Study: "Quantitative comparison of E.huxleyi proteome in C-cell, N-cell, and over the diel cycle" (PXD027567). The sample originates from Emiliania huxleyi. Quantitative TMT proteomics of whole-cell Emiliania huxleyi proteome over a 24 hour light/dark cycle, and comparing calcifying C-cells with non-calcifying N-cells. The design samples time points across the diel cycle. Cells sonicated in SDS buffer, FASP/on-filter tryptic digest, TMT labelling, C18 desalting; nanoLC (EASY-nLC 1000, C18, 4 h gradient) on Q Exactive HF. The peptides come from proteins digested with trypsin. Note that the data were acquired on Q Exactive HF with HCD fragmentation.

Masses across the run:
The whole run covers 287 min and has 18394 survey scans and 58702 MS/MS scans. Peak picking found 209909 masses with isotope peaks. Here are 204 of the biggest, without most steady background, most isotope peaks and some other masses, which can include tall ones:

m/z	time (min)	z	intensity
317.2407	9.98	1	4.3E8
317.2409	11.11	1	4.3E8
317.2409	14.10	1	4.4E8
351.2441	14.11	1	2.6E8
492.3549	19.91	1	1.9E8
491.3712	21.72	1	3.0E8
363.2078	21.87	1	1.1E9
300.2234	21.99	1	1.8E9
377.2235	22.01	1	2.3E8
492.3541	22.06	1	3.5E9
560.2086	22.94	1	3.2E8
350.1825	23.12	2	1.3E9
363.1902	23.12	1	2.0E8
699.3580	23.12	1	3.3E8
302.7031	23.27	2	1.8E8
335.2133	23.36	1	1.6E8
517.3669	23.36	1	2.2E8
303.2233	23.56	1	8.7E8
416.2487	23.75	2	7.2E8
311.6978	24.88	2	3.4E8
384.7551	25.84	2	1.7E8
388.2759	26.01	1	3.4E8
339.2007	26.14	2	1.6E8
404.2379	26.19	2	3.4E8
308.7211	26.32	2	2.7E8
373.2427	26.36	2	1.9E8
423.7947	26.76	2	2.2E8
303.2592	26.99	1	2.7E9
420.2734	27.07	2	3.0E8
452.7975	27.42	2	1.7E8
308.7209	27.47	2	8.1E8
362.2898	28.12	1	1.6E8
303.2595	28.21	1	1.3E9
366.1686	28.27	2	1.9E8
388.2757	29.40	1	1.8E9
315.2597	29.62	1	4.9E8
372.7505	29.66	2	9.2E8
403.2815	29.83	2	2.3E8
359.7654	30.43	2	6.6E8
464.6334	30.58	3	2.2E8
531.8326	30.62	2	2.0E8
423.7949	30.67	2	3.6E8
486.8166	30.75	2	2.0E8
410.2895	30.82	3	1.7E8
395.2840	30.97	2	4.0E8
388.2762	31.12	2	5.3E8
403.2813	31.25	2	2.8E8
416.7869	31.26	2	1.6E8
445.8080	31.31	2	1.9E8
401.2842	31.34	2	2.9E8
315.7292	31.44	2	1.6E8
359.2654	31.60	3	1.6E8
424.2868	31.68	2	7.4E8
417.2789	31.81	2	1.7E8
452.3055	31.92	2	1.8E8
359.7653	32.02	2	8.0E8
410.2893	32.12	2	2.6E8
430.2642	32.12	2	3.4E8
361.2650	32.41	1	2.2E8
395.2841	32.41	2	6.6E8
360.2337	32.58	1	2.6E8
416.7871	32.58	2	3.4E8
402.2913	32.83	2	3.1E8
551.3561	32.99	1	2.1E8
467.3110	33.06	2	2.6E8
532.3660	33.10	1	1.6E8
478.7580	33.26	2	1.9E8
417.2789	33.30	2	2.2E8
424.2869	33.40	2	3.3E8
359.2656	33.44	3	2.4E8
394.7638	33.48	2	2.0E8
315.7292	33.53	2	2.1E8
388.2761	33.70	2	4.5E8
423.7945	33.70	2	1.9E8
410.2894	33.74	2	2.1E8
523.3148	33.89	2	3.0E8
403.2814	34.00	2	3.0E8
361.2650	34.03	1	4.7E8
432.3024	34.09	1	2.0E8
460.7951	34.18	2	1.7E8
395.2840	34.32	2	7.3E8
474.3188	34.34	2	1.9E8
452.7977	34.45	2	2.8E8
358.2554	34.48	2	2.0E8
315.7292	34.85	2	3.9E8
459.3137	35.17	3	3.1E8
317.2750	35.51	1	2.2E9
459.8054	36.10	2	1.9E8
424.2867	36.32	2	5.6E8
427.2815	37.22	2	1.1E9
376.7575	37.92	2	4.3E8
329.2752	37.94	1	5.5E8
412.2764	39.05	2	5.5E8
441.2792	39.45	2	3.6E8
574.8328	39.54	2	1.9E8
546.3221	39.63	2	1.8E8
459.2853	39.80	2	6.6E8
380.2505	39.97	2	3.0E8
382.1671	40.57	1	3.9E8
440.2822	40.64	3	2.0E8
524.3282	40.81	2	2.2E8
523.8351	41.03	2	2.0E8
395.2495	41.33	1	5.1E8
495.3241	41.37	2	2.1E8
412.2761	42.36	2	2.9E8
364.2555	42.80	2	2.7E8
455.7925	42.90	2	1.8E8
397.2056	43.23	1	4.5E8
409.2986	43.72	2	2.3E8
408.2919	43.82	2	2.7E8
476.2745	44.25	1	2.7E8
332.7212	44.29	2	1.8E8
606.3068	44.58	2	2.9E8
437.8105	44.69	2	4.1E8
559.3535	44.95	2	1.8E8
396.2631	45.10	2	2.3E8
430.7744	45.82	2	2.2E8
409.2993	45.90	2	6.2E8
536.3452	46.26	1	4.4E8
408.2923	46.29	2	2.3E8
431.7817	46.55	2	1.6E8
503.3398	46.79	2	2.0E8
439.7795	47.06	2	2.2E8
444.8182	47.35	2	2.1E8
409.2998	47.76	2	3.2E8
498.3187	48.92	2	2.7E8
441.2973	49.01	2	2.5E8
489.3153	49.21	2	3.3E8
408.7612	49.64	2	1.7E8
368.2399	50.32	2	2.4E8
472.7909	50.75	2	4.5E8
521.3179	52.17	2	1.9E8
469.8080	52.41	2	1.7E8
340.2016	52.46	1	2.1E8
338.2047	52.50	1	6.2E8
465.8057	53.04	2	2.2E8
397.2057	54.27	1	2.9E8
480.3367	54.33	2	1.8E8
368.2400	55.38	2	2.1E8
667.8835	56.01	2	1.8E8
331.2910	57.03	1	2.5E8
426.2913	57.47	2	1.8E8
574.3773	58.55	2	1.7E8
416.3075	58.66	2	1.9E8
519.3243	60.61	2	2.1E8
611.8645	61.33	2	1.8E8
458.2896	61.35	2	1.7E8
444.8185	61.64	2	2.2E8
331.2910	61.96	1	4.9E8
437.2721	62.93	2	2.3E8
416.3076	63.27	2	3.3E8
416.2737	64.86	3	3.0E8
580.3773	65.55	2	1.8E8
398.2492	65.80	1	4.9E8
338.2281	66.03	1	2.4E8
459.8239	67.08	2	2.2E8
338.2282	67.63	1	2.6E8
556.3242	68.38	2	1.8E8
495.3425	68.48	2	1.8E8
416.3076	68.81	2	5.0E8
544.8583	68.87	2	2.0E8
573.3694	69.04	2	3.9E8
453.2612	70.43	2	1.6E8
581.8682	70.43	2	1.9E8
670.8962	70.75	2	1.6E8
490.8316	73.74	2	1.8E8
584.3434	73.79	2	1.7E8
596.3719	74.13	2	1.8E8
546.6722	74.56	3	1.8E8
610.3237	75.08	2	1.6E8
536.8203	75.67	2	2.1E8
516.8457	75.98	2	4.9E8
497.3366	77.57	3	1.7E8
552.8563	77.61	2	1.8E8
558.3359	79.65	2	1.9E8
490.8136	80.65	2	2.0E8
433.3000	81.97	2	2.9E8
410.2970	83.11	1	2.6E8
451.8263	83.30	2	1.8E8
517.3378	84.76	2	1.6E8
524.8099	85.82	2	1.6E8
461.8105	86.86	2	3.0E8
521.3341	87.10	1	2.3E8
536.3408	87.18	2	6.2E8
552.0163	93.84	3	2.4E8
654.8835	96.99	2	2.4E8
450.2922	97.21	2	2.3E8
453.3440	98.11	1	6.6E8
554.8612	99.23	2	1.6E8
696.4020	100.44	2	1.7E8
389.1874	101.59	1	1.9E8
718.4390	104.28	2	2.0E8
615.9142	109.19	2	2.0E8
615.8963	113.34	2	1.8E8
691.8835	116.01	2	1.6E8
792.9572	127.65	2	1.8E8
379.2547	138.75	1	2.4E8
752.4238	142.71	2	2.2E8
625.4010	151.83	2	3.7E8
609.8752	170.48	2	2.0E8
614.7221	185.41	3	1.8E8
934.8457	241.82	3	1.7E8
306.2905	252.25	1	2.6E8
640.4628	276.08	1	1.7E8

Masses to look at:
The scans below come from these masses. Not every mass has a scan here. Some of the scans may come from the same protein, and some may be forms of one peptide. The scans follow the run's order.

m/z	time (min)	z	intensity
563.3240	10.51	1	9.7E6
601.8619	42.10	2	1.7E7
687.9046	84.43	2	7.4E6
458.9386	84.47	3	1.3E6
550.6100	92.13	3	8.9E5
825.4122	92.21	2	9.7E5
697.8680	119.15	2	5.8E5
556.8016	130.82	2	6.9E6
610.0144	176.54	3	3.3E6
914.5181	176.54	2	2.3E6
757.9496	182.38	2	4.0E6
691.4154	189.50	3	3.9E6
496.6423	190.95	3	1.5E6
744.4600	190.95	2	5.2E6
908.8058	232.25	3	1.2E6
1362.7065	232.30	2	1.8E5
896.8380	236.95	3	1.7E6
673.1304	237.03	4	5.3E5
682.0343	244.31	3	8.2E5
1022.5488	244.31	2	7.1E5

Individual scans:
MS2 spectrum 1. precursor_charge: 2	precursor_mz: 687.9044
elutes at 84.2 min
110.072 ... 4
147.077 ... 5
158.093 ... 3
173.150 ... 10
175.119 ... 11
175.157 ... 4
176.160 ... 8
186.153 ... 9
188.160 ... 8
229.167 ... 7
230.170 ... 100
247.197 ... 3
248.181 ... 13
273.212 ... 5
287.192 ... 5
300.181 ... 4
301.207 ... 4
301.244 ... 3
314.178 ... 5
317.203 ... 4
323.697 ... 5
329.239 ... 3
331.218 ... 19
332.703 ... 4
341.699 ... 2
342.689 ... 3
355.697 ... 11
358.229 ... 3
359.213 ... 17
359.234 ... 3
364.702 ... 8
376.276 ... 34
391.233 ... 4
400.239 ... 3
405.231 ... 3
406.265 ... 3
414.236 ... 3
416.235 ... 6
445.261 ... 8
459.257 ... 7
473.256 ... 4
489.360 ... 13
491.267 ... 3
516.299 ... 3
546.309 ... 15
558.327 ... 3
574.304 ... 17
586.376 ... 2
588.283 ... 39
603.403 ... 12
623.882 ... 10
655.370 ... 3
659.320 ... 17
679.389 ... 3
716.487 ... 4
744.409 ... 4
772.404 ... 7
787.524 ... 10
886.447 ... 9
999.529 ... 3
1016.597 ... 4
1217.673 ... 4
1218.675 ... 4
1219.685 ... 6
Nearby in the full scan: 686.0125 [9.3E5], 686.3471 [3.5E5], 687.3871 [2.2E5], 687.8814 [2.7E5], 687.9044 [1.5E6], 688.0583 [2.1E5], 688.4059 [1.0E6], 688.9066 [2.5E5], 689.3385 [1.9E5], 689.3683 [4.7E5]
Match: (tmt)-EGGDAINLK(tmt) (prob. 0.99)
Annotation: 230.170 (intact tag), 331.218 (a1), 359.213 (b1), 376.276 (y1), 416.235 (b2), 445.261 (a3), 473.256 (b3), 489.360 (y2), 586.376 (y3-NH3), 588.283 (b4), 603.403 (y3), 659.320 (b5), 679.389 (precursor-NH3^2), 716.487 (y4), 744.409 (a6), 772.404 (b6), 787.524 (y5), 886.447 (b7), 999.529 (b8), 1016.597 (y8)

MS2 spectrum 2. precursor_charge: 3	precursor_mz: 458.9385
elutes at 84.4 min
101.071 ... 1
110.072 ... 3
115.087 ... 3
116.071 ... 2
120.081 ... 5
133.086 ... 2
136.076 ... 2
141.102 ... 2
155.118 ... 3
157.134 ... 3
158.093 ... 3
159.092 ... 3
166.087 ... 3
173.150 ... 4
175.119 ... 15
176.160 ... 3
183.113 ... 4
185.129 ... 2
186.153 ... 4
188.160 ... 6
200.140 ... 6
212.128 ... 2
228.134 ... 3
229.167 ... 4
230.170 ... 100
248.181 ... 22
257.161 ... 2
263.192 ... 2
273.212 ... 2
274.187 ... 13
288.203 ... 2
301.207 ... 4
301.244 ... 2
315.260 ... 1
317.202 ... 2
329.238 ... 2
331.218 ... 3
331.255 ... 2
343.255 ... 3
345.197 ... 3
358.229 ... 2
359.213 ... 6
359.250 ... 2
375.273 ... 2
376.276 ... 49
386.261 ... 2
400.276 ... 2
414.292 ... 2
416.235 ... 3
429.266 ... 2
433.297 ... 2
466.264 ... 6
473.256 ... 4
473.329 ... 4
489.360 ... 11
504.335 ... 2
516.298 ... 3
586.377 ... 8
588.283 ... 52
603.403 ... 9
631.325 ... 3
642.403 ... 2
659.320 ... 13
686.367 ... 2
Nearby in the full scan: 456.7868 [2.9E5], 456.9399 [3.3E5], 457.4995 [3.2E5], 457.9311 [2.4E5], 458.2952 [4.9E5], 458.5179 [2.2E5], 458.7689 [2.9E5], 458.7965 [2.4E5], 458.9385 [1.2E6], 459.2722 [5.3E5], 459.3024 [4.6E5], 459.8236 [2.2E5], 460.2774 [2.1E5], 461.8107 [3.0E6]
The same neutral mass as scan 1, at another charge and at about the same time. Shared peaks include that scan's b1, b2, b3, b4, b5, y1, y2 and y3.
Match: (tmt)-EGGDAINLK(tmt) (prob. 0.99)
Annotation: 230.170 (intact tag), 331.218 (a1), 359.213 (b1), 359.250 (y1-NH3), 376.276 (y1), 416.235 (b2), 473.256 (b3), 489.360 (y2), 586.377 (y3-NH3), 588.283 (b4), 603.403 (y3), 631.325 (a5), 659.320 (b5)

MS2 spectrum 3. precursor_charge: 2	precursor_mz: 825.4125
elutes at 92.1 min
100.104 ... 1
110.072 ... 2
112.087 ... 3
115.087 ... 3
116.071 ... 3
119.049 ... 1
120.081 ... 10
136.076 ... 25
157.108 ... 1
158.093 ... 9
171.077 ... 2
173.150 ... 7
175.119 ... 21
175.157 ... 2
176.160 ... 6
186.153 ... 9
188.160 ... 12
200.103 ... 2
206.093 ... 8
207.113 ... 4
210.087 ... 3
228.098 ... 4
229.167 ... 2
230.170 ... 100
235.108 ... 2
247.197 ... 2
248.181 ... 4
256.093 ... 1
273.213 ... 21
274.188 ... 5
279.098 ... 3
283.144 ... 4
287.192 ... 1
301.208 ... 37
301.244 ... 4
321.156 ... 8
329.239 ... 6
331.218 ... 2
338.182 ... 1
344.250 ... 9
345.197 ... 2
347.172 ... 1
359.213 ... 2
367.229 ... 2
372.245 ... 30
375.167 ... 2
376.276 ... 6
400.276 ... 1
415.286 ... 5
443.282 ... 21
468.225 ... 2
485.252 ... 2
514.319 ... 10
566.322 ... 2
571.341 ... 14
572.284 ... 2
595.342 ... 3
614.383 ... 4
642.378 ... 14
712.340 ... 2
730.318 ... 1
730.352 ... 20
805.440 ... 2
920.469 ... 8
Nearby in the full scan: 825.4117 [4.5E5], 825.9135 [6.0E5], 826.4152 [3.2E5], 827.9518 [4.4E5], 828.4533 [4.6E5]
Match: (tmt)-AAAAGAYDGTSFYR (prob. 0.99)
Annotation: 112.087 (immonium R-NH3), 120.081 (immonium F), 136.076 (immonium Y), 157.108 (y1-H2O), 158.093 (y1-NH3), 175.119 (y1), 200.103 (internal AAG), 207.113 (internal AY-CO), 230.170 (intact tag), 235.108 (internal AY), 273.213 (a1), 279.098 (internal YD), 301.208 (b1), 321.156 (y2-NH3), 338.182 (y2), 344.250 (a2), 372.245 (b2), 415.286 (a3), 443.282 (b3), 468.225 (y3-NH3), 485.252 (y3), 514.319 (b4), 571.341 (b5), 572.284 (y4), 614.383 (a6), 642.378 (b6), 712.340 (y6-H2O), 730.352 (y6), 805.440 (b7), 920.469 (b8)

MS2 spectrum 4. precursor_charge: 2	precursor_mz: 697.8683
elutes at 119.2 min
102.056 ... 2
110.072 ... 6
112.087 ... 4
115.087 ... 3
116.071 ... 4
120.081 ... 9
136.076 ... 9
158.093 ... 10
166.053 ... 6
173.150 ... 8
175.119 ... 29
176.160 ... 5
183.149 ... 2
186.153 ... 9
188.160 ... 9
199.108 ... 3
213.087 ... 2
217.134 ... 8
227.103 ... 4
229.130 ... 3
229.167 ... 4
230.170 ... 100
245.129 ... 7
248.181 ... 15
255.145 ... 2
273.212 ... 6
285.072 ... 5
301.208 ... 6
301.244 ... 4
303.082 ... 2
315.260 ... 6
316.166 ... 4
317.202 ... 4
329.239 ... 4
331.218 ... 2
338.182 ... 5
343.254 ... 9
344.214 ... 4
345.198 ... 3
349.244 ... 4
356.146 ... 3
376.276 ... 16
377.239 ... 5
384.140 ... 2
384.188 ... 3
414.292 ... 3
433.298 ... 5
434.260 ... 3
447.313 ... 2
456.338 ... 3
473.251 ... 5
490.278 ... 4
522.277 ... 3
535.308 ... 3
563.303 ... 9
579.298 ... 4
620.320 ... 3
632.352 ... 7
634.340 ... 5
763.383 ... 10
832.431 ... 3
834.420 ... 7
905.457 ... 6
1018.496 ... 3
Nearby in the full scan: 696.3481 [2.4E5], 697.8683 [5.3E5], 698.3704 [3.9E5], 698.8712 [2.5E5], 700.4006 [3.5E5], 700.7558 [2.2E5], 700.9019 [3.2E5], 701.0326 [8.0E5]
Match: (tmt)-FGEAEAAPFAR (prob. 0.99)
Annotation: 102.056 (immonium E), 112.087 (immonium R-NH3), 120.081 (immonium F), 158.093 (y1-NH3), 175.119 (y1), 229.130 (y2-NH3), 230.170 (intact tag), 316.166 (internal APF), 349.244 (a1), 377.239 (b1), 434.260 (b2), 473.251 (y4-NH3), 490.278 (y4), 535.308 (a3), 563.303 (b3), 632.352 (y6), 634.340 (b4), 763.383 (b5), 832.431 (y8), 834.420 (b6), 905.457 (b7), 1018.496 (y10)

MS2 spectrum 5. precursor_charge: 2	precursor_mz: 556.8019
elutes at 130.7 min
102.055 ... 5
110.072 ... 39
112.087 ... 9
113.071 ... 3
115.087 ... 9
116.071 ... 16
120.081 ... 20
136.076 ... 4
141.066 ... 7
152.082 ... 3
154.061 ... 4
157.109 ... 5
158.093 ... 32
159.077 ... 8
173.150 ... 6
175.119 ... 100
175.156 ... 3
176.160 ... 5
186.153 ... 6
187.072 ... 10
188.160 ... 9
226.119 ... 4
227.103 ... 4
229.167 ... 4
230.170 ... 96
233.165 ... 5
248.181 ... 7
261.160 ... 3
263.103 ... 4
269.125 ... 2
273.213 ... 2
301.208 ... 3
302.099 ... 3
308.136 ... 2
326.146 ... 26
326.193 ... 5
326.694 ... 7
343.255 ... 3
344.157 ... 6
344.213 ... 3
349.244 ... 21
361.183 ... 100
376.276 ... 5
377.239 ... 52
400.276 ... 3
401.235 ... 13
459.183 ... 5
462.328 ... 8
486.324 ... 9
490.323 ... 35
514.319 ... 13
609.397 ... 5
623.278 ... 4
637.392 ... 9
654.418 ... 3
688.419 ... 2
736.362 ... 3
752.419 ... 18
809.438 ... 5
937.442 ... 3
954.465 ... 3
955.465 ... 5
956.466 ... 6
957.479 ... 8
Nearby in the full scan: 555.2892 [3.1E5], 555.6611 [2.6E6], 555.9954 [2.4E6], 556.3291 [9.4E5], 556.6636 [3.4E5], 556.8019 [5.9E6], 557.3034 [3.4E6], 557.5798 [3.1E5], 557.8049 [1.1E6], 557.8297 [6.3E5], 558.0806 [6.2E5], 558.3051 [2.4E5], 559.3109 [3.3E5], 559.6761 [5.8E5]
Match: (tmt)-FLFDGER (prob. 0.99)
Annotation: 102.055 (immonium E), 112.087 (immonium R-NH3), 120.081 (immonium F), 157.109 (y1-H2O), 158.093 (y1-NH3), 159.077 (internal GE-CO), 175.119 (y1), 187.072 (internal GE), 230.170 (intact tag), 233.165 (internal LF-CO), 261.160 (internal LF), 263.103 (internal FD), 302.099 (internal DGE), 344.157 (y3-NH3), 349.244 (a1), 361.183 (y3), 377.239 (b1), 459.183 (y4-NH3), 462.328 (a2), 490.323 (b2), 609.397 (a3), 623.278 (y5), 637.392 (b3), 736.362 (y6), 752.419 (b4), 809.438 (b5)

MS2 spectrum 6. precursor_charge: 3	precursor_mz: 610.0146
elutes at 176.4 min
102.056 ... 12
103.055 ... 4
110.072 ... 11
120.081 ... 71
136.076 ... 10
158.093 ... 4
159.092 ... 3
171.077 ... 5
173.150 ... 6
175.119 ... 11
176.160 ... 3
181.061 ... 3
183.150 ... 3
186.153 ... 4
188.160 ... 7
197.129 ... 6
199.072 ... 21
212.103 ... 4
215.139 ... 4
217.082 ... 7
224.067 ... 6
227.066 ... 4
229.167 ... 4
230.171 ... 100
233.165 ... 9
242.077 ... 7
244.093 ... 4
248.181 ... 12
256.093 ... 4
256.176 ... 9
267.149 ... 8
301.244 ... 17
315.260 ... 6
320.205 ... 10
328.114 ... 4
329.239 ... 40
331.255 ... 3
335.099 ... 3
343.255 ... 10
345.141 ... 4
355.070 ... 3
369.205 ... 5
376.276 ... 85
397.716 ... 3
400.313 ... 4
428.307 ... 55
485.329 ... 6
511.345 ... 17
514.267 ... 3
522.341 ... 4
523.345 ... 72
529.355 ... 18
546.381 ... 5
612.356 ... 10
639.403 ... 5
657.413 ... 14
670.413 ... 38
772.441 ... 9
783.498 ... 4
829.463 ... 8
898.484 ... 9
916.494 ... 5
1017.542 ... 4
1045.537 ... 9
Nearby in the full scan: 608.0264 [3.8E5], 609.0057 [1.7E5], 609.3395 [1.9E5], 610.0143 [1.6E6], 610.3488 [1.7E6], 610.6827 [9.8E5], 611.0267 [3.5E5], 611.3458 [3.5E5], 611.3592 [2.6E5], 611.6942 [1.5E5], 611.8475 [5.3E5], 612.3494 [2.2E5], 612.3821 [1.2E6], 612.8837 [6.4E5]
Match: (tmt)-VVTQDGSEIFFK(tmt) (prob. 0.99)
Annotation: 102.056 (immonium E), 120.081 (immonium F), 199.072 (internal SE-H2O), 217.082 (internal SE), 230.171 (intact tag), 244.093 (internal QD), 301.244 (a1), 329.239 (b1), 345.141 (internal TQD), 376.276 (y1), 400.313 (a2), 428.307 (b2), 511.345 (b3-H2O), 523.345 (y2), 529.355 (b3), 639.403 (b4-H2O), 657.413 (b4), 670.413 (y3), 772.441 (b5), 783.498 (y4), 829.463 (b6), 898.484 (b7-H2O), 916.494 (b7), 1017.542 (a8), 1045.537 (b8)

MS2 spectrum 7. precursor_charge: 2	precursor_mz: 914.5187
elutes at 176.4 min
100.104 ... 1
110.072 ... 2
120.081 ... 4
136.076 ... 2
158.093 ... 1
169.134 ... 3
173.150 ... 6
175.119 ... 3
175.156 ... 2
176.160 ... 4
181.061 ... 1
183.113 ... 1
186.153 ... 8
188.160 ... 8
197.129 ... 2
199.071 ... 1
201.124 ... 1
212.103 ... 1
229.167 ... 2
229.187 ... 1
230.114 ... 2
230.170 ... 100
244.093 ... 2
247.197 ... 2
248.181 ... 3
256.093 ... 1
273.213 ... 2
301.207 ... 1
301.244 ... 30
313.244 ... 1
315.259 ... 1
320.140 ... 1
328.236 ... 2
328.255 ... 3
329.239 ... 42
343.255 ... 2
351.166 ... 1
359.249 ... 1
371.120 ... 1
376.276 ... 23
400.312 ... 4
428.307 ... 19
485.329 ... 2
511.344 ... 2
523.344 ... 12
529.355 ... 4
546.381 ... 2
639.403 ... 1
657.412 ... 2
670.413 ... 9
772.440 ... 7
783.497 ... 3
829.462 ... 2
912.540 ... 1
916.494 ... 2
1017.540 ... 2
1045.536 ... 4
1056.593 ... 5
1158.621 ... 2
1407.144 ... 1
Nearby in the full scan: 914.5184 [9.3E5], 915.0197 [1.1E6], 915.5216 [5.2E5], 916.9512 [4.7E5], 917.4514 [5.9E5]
Same neutral mass as scan 6, at another charge and at about the same time. Shared peaks include that scan's b5, b6, b7, b8, y1, y2, y3 and y4.
Match: (tmt)-VVTQDGSEIFFK(tmt) (prob. 0.99)
Annotation: 120.081 (immonium F), 183.113 (internal VT-H2O), 201.124 (internal VT), 212.103 (internal TQ-H2O), 230.114 (internal TQ), 230.170 (intact tag), 244.093 (internal QD), 301.244 (a1), 329.239 (b1), 359.249 (y1-NH3), 376.276 (y1), 400.312 (a2), 428.307 (b2), 511.344 (b3-H2O), 523.344 (y2), 529.355 (b3), 639.403 (b4-H2O), 657.412 (b4), 670.413 (y3), 772.440 (b5), 783.497 (y4), 829.462 (b6), 912.540 (y5), 916.494 (b7), 1017.540 (a8), 1045.536 (b8), 1056.593 (y7), 1158.621 (b9)

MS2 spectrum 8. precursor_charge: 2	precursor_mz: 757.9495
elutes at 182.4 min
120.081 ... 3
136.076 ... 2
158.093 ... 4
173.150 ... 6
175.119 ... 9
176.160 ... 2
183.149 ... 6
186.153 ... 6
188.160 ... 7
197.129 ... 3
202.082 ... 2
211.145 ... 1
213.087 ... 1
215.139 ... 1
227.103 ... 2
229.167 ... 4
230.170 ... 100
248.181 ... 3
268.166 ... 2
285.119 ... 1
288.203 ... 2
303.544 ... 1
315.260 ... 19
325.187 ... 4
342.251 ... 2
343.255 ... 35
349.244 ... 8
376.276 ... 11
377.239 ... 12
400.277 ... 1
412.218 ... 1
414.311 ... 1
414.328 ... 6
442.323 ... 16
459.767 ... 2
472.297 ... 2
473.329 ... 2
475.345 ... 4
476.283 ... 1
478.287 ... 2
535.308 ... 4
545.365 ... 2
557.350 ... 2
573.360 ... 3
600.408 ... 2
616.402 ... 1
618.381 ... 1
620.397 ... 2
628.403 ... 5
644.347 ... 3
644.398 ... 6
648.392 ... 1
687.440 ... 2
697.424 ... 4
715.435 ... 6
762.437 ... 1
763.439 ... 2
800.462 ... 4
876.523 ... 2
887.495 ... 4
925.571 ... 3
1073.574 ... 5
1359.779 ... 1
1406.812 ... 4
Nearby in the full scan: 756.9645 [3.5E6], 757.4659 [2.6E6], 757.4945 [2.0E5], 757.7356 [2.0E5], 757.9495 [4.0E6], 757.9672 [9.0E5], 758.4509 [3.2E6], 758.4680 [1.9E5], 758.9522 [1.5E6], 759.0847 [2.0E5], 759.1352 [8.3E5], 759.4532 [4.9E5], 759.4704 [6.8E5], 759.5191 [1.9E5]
Match: (tmt)-LVWSPINSTLR (prob. 0.99)
Annotation: 158.093 (y1-NH3), 175.119 (y1), 230.170 (intact tag), 288.203 (y2), 315.260 (a1), 325.187 (internal PIN), 343.255 (b1), 412.218 (internal SPIN), 414.328 (a2), 442.323 (b2), 476.283 (y4), 600.408 (a3), 628.403 (b3), 687.440 (a4), 697.424 (b4-H2O), 715.435 (b4), 800.462 (y7), 887.495 (y8), 925.571 (b6), 1073.574 (y9)

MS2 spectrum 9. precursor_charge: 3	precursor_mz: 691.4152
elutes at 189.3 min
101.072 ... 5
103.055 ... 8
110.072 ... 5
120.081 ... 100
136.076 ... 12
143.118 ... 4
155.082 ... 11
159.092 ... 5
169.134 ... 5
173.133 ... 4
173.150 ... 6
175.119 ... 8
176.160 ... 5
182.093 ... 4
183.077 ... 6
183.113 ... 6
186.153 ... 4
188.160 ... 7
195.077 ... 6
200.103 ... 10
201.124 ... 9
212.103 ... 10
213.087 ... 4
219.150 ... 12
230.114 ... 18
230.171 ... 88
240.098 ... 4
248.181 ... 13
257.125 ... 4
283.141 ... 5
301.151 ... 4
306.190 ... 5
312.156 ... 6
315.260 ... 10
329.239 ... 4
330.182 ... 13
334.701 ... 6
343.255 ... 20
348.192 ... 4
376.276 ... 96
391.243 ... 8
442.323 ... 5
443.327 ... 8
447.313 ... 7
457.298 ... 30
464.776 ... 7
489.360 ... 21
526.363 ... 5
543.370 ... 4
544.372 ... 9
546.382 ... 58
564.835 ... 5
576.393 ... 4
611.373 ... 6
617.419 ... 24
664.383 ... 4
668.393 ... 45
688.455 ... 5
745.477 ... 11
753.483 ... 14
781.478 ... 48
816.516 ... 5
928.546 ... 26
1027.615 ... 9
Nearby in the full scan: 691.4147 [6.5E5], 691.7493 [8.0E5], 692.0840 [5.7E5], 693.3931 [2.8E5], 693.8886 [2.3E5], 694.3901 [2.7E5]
Match: (tmt)-LNPGGIFVTQAGAAGIK(tmt) (prob. 0.99)
Annotation: 101.072 (immonium Q), 120.081 (immonium F), 155.082 (internal PG), 183.113 (internal VT-H2O), 200.103 (internal QA), 201.124 (internal VT), 212.103 (internal NP), 230.114 (internal TQ), 230.171 (intact tag), 257.125 (internal QAG), 283.141 (internal TQA-H2O), 301.151 (internal TQA), 315.260 (a1), 330.182 (internal FVT-H2O), 343.255 (b1), 348.192 (internal FVT), 376.276 (y1), 457.298 (b2), 489.360 (y2), 546.382 (y3), 611.373 (b4), 617.419 (y4), 668.393 (b5), 688.455 (y5), 745.477 (y6), 753.483 (a6), 781.478 (b6), 816.516 (y7), 928.546 (b7), 1027.615 (b8)

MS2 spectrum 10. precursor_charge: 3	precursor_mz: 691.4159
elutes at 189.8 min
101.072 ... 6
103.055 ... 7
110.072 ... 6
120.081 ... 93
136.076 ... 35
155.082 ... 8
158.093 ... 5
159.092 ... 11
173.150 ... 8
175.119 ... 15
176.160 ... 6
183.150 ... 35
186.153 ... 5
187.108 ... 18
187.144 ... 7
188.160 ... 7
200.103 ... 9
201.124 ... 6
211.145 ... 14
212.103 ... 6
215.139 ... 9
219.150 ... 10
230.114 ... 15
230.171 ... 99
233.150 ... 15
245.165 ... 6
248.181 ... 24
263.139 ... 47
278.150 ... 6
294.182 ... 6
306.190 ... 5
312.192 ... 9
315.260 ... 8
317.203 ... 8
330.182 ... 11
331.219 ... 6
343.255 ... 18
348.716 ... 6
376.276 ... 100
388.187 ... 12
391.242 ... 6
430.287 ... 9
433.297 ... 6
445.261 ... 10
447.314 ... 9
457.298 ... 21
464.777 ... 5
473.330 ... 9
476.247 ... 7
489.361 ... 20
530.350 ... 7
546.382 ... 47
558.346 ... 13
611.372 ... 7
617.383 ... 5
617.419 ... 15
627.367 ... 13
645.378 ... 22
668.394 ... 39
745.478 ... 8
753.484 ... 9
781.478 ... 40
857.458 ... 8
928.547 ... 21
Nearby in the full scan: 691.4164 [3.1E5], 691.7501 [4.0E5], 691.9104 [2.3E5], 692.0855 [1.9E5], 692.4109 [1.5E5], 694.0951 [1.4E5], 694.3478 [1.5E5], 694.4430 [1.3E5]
The same precursor as scan 9. Shared peaks include scan 9's b5, b6, b7, y1, y2, y3, y4 and y6.
Match: (tmt)-LNPGGIFVTQAGAAGIK(tmt) (prob. 0.99)
Annotation: 101.072 (immonium Q), 120.081 (immonium F), 155.082 (internal PG), 200.103 (internal QA), 201.124 (internal VT), 212.103 (internal NP), 230.114 (internal TQ), 230.171 (intact tag), 315.260 (a1), 343.255 (b1), 376.276 (y1), 457.298 (b2), 489.361 (y2), 546.382 (y3), 611.372 (b4), 617.419 (y4), 668.394 (b5), 745.478 (y6), 753.484 (a6), 781.478 (b6), 928.547 (b7)

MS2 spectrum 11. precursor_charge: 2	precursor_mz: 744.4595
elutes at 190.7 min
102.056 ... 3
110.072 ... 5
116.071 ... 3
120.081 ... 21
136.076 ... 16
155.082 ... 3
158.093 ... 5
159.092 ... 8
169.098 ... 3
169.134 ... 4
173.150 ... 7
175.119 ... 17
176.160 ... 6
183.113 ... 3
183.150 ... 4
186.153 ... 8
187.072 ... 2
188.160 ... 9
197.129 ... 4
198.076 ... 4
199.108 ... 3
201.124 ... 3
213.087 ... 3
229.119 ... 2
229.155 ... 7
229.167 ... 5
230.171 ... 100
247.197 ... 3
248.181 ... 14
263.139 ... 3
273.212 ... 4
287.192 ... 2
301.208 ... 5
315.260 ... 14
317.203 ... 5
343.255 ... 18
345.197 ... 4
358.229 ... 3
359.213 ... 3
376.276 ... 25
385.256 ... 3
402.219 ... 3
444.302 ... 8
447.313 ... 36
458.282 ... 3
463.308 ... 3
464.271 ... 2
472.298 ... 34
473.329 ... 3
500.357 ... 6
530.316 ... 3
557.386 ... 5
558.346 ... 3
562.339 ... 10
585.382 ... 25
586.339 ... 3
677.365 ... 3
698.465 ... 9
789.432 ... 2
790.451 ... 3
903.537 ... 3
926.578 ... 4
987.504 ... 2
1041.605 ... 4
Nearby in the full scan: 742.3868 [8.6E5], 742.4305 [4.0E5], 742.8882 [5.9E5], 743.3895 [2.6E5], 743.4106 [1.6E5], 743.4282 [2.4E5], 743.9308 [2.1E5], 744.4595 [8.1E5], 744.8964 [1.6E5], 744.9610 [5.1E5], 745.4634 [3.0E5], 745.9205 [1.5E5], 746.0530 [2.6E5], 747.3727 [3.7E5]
Match: (tmt)-LELIIDDAK(tmt) (prob. 0.99)
Annotation: 102.056 (immonium E), 230.171 (intact tag), 315.260 (a1), 343.255 (b1), 376.276 (y1), 444.302 (a2), 447.313 (y2), 472.298 (b2), 557.386 (a3), 562.339 (y3), 585.382 (b3), 677.365 (y4), 698.465 (b4), 790.451 (y5), 903.537 (y6), 926.578 (b6), 1041.605 (b7)

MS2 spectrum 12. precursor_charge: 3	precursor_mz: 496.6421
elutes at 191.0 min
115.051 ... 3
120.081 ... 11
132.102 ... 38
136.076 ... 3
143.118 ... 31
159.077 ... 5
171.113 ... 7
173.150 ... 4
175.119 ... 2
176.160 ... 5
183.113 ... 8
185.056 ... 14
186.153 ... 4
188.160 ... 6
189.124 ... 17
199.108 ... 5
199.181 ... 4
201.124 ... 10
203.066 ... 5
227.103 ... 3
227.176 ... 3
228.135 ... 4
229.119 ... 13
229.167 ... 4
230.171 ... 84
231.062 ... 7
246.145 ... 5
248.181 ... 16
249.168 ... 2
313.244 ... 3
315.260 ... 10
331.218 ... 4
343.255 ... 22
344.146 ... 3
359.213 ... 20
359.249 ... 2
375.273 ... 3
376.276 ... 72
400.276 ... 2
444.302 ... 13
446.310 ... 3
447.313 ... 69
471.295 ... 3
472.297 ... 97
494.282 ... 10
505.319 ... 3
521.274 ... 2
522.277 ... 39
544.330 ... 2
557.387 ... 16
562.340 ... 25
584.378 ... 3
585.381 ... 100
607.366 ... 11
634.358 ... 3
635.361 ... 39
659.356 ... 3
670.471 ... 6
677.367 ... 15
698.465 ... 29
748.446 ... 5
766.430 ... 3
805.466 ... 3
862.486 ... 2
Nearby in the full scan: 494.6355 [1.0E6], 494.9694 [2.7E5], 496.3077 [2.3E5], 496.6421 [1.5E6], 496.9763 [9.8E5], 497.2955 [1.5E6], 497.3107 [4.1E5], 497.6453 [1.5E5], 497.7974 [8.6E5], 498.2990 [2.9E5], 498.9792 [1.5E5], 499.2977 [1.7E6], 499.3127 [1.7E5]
Same neutral mass as scan 11, at another charge and at about the same time. Shared peaks include that scan's b1, b2, b3, b4, y1, y2, y3 and y4.
Match: (tmt)-LELIIDDAK(tmt) (prob. 0.99)
Annotation: 199.181 (internal LI-CO), 201.124 (internal ID-CO), 203.066 (internal DD-CO), 227.176 (internal LI), 229.119 (internal ID), 230.171 (intact tag), 231.062 (internal DD), 315.260 (a1), 343.255 (b1), 344.146 (internal IDD), 359.249 (y1-NH3), 376.276 (y1), 444.302 (a2), 447.313 (y2), 472.297 (b2), 544.330 (y3-H2O), 557.387 (a3), 562.340 (y3), 585.381 (b3), 659.356 (y4-H2O), 670.471 (a4), 677.367 (y4), 698.465 (b4)

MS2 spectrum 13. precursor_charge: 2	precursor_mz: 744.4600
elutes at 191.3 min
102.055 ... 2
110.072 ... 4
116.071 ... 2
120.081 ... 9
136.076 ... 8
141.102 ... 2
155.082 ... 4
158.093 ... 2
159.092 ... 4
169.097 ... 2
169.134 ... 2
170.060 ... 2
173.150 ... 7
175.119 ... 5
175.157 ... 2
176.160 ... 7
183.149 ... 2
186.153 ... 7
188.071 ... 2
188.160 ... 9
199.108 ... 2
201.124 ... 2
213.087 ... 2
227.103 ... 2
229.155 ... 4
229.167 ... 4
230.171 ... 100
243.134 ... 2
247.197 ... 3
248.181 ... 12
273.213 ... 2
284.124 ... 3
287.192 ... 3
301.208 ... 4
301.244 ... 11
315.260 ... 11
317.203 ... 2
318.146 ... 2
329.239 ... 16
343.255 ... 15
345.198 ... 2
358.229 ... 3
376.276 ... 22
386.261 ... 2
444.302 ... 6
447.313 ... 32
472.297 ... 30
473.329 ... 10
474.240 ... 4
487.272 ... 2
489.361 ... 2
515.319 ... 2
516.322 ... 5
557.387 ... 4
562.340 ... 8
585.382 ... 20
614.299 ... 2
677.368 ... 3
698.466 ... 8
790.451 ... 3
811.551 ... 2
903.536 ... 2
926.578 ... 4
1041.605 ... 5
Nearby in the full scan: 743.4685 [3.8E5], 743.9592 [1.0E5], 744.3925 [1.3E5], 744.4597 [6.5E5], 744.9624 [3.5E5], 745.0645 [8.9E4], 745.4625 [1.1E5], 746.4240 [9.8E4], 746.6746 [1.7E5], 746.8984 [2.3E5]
Same neutral mass as scan 12, at another charge and at about the same time. Recurring here: scan 12's b1, b2, b3, b4, y1, y2, y3 and y4.
Match: (tmt)-LELIIDDAK(tmt) (prob. 0.99)
Annotation: 102.055 (immonium E), 230.171 (intact tag), 315.260 (a1), 343.255 (b1), 376.276 (y1), 444.302 (a2), 447.313 (y2), 472.297 (b2), 557.387 (a3), 562.340 (y3), 585.382 (b3), 677.368 (y4), 698.466 (b4), 790.451 (y5), 811.551 (b5), 903.536 (y6), 926.578 (b6), 1041.605 (b7)

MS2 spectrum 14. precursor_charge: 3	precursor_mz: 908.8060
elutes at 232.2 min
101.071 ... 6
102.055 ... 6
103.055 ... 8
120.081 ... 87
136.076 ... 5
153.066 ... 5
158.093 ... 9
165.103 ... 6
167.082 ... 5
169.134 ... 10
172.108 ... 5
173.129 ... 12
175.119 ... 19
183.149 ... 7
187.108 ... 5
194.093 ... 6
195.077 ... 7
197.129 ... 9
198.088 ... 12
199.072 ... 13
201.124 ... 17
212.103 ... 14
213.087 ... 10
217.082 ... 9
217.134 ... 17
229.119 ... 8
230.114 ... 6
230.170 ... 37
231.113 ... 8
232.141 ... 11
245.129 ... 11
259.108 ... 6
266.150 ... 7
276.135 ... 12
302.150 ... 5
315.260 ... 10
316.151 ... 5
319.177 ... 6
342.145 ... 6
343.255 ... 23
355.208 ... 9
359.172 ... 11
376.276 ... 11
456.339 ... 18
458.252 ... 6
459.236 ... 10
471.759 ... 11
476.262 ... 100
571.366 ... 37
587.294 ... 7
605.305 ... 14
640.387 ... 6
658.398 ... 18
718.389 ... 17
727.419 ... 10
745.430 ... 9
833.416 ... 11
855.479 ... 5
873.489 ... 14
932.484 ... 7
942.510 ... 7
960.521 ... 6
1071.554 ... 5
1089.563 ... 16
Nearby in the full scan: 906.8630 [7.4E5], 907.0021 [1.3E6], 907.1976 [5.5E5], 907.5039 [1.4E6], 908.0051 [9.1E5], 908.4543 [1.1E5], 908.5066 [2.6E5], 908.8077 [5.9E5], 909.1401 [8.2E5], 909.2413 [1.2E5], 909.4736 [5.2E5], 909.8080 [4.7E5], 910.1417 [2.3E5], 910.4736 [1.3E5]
Match: (tmt)-ILDSSQSEFQTVDLVDLEPFGR (prob. 0.99)
Annotation: 101.071 (immonium Q), 102.055 (immonium E), 120.081 (immonium F), 158.093 (y1-NH3), 173.129 (internal TV-CO), 175.119 (y1), 199.072 (internal SE-H2O), 201.124 (internal TV), 212.103 (internal QT-H2O), 217.082 (internal SE), 217.134 (internal PF-CO), 229.119 (internal LD), 230.114 (internal QT), 230.170 (intact tag), 232.141 (y2), 245.129 (internal PF), 276.135 (internal FQ), 302.150 (internal PFG), 315.260 (a1), 316.151 (internal LDS), 343.255 (b1), 456.339 (b2), 458.252 (y4-H2O), 459.236 (y4-NH3), 476.262 (y4), 571.366 (b3), 587.294 (y5-H2O), 605.305 (y5), 640.387 (b4-H2O), 658.398 (b4), 718.389 (y6), 727.419 (b5-H2O), 745.430 (b5), 833.416 (y7), 855.479 (b6-H2O), 873.489 (b6), 932.484 (y8), 942.510 (b7-H2O), 960.521 (b7), 1071.554 (b8-H2O), 1089.563 (b8)

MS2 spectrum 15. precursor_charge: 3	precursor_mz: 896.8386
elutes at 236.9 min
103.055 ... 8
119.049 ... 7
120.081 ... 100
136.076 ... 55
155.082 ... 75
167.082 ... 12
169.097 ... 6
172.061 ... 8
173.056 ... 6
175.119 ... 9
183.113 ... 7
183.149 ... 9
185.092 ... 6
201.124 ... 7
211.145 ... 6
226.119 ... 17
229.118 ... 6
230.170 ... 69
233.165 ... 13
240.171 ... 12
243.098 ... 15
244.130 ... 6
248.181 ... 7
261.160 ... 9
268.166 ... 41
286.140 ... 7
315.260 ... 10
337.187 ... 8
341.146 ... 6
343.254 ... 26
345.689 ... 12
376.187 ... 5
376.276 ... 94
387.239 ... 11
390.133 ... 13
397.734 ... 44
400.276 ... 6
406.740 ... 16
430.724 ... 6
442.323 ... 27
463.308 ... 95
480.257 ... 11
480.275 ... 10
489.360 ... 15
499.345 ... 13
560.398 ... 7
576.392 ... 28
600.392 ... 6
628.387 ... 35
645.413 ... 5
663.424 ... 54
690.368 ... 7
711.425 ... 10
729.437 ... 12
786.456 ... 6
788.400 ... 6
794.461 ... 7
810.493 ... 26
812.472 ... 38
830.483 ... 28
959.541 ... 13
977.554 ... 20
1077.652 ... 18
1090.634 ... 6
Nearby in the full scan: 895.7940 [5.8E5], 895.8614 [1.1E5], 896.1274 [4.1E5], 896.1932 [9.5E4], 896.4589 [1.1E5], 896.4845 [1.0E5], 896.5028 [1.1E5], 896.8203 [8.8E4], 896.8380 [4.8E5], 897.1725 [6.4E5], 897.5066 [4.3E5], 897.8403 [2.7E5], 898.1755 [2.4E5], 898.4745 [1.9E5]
Match: (tmt)-LVGETTFLDGVSYPGLFSLSK(tmt) (prob. 0.99)
Annotation: 120.081 (immonium F), 136.076 (immonium Y), 155.082 (internal PG), 173.056 (internal DG), 183.113 (internal SL-H2O), 201.124 (internal SL), 226.119 (internal GVS-H2O), 229.118 (internal LD), 230.170 (intact tag), 233.165 (internal FL-CO), 244.130 (internal GVS), 261.160 (internal FL), 268.166 (internal PGL), 286.140 (internal VGE), 315.260 (a1), 343.254 (b1), 376.187 (internal FLD), 376.276 (y1), 442.323 (b2), 463.308 (y2), 499.345 (b3), 576.392 (y3), 600.392 (a4), 628.387 (b4), 645.413 (y4-H2O), 663.424 (y4), 711.425 (b5-H2O), 729.437 (b5), 810.493 (y5), 812.472 (b6-H2O), 830.483 (b6), 959.541 (b7-H2O), 977.554 (b7), 1077.652 (y8), 1090.634 (b8)

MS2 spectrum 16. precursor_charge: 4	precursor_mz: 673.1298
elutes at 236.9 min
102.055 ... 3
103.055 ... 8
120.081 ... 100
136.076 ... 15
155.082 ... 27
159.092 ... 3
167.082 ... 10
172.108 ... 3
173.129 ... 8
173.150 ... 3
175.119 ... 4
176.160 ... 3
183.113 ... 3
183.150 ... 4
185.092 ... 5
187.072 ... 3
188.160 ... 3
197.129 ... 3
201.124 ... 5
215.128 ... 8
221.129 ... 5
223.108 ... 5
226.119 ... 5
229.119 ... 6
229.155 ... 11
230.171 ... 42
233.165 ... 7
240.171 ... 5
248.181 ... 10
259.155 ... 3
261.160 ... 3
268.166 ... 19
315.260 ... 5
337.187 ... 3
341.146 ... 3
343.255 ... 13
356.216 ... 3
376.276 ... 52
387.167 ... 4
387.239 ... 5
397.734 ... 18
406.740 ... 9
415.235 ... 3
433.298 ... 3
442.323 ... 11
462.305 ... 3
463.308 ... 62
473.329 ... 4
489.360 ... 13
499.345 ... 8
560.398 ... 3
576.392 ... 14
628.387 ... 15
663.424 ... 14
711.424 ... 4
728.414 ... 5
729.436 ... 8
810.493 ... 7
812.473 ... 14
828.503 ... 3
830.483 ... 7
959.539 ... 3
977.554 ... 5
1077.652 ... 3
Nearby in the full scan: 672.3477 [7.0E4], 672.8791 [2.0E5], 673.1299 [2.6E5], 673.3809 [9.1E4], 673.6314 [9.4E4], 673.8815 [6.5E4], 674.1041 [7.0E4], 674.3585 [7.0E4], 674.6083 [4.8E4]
Match: (tmt)-LVGETTFLDGVSYPGLFSLSK(tmt) selected as M+1 (prob. 0.99)
Annotation: 102.055 (immonium E), 120.081 (immonium F), 136.076 (immonium Y), 155.082 (internal PG), 173.129 (internal SL-CO), 183.113 (internal SL-H2O), 187.072 (internal GE), 201.124 (internal SL), 229.119 (internal LD), 230.171 (intact tag), 233.165 (internal FL-CO), 261.160 (internal FL), 268.166 (internal PGL), 315.260 (a1), 343.255 (b1), 376.276 (y1), 415.235 (internal PGLF), 442.323 (b2), 463.308 (y2), 499.345 (b3), 576.392 (y3), 628.387 (b4), 663.424 (y4), 711.424 (b5-H2O), 729.436 (b5), 810.493 (y5), 812.473 (b6-H2O), 830.483 (b6), 959.539 (b7-H2O), 977.554 (b7), 1077.652 (y8)

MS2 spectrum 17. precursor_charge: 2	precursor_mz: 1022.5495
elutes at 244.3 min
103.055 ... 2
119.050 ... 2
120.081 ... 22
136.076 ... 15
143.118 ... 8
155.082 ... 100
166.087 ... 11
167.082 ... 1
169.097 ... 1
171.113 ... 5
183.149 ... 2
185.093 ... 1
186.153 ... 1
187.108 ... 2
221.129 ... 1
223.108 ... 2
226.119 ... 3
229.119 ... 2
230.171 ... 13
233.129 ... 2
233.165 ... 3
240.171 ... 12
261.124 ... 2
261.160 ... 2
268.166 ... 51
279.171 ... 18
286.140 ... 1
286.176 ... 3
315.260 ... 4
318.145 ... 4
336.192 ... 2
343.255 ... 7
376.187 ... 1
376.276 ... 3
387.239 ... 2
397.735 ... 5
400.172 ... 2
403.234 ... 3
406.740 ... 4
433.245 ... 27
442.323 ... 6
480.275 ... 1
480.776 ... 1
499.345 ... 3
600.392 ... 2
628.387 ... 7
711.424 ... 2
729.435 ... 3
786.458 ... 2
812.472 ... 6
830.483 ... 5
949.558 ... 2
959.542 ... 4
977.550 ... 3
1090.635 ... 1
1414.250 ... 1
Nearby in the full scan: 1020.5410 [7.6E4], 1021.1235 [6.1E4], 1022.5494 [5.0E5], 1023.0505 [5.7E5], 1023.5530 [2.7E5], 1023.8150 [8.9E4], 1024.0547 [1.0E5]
Against scan 15, this peptide measures about 644.41 Da lighter. Shared peaks include scan 15's b1, b2, b3, b4, b5, b6, b7 and b8. Moved by the same mass: that scan's y5 to 166.087 (y1 here), y8 to 433.245 (y4 here).
Match: (tmt)-LVGETTFLDGVSYPGLF (prob. 0.99)
Annotation: 120.081 (immonium F), 136.076 (immonium Y), 166.087 (y1), 230.171 (intact tag), 261.160 (y2-H2O), 268.166 (internal PGL), 279.171 (y2), 286.140 (internal VGE), 315.260 (a1), 318.145 (internal YPG), 336.192 (y3), 343.255 (b1), 376.187 (internal FLD), 433.245 (y4), 442.323 (b2), 499.345 (b3), 600.392 (a4), 628.387 (b4), 711.424 (b5-H2O), 729.435 (b5), 812.472 (b6-H2O), 830.483 (b6), 949.558 (a7), 959.542 (b7-H2O), 977.550 (b7), 1090.635 (b8)

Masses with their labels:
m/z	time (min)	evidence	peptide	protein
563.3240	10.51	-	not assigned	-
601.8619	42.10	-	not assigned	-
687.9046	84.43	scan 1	(tmt)-EGGDAINLK(tmt)	Ubiquitin-like domain-containing protein (A0A7S3RMS7)
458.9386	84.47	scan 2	(tmt)-EGGDAINLK(tmt)	Ubiquitin-like domain-containing protein (A0A7S3RMS7)
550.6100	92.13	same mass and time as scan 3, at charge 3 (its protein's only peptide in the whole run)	(tmt)-AAAAGAYDGTSFYR	peptidylprolyl isomerase (R1DIM4) (rests on one peptide)
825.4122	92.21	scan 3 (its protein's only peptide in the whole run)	(tmt)-AAAAGAYDGTSFYR	peptidylprolyl isomerase (R1DIM4) (rests on one peptide)
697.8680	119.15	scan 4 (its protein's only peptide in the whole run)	(tmt)-FGEAEAAPFAR	Uncharacterized protein (R1ERU1) (rests on one peptide)
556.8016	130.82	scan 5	(tmt)-FLFDGER	Ubiquitin-like domain-containing protein (A0A7S3RMS7)
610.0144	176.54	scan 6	(tmt)-VVTQDGSEIFFK(tmt)	Ubiquitin-like domain-containing protein (A0A7S3RMS7)
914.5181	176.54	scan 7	(tmt)-VVTQDGSEIFFK(tmt)	Ubiquitin-like domain-containing protein (A0A7S3RMS7)
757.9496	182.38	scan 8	(tmt)-LVWSPINSTLR	thermospermine synthase (A0A6V2ZRJ1)
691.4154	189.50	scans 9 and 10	(tmt)-LNPGGIFVTQAGAAGIK(tmt)	thermospermine synthase (A0A6V2ZRJ1)
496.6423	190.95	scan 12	(tmt)-LELIIDDAK(tmt)	thermospermine synthase (A0A6V2ZRJ1)
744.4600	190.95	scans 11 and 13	(tmt)-LELIIDDAK(tmt)	thermospermine synthase (A0A6V2ZRJ1)
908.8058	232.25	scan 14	(tmt)-ILDSSQSEFQTVDLVDLEPFGR	thermospermine synthase (A0A6V2ZRJ1)
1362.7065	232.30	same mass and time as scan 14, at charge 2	(tmt)-ILDSSQSEFQTVDLVDLEPFGR	thermospermine synthase (A0A6V2ZRJ1)
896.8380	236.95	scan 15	(tmt)-LVGETTFLDGVSYPGLFSLSK(tmt)	thermospermine synthase (A0A6V2ZRJ1)
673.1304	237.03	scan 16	(tmt)-LVGETTFLDGVSYPGLFSLSK(tmt) selected as M+1	thermospermine synthase (A0A6V2ZRJ1)
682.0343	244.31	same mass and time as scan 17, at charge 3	(tmt)-LVGETTFLDGVSYPGLF	thermospermine synthase (A0A6V2ZRJ1)
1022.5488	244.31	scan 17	(tmt)-LVGETTFLDGVSYPGLF	thermospermine synthase (A0A6V2ZRJ1)

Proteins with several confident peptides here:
- Scans 1, 2, 5, 6 and 7: 3 peptides of Ubiquitin-like domain-containing protein (EHUX00137_LOCUS4845, A0A7S3RMS7). These scans cover residues 47-67 and 94-100 of its 129 residues.
- Scans 8, 9, 10, 11, 12, 13, 14, 15, 16 and 17: 6 peptides of thermospermine synthase (EHUX00137_LOCUS48440, A0A6V2ZRJ1). These scans cover residues 22-43, 131-139, 181-197, 201-211 and 259-279 of its 314 residues.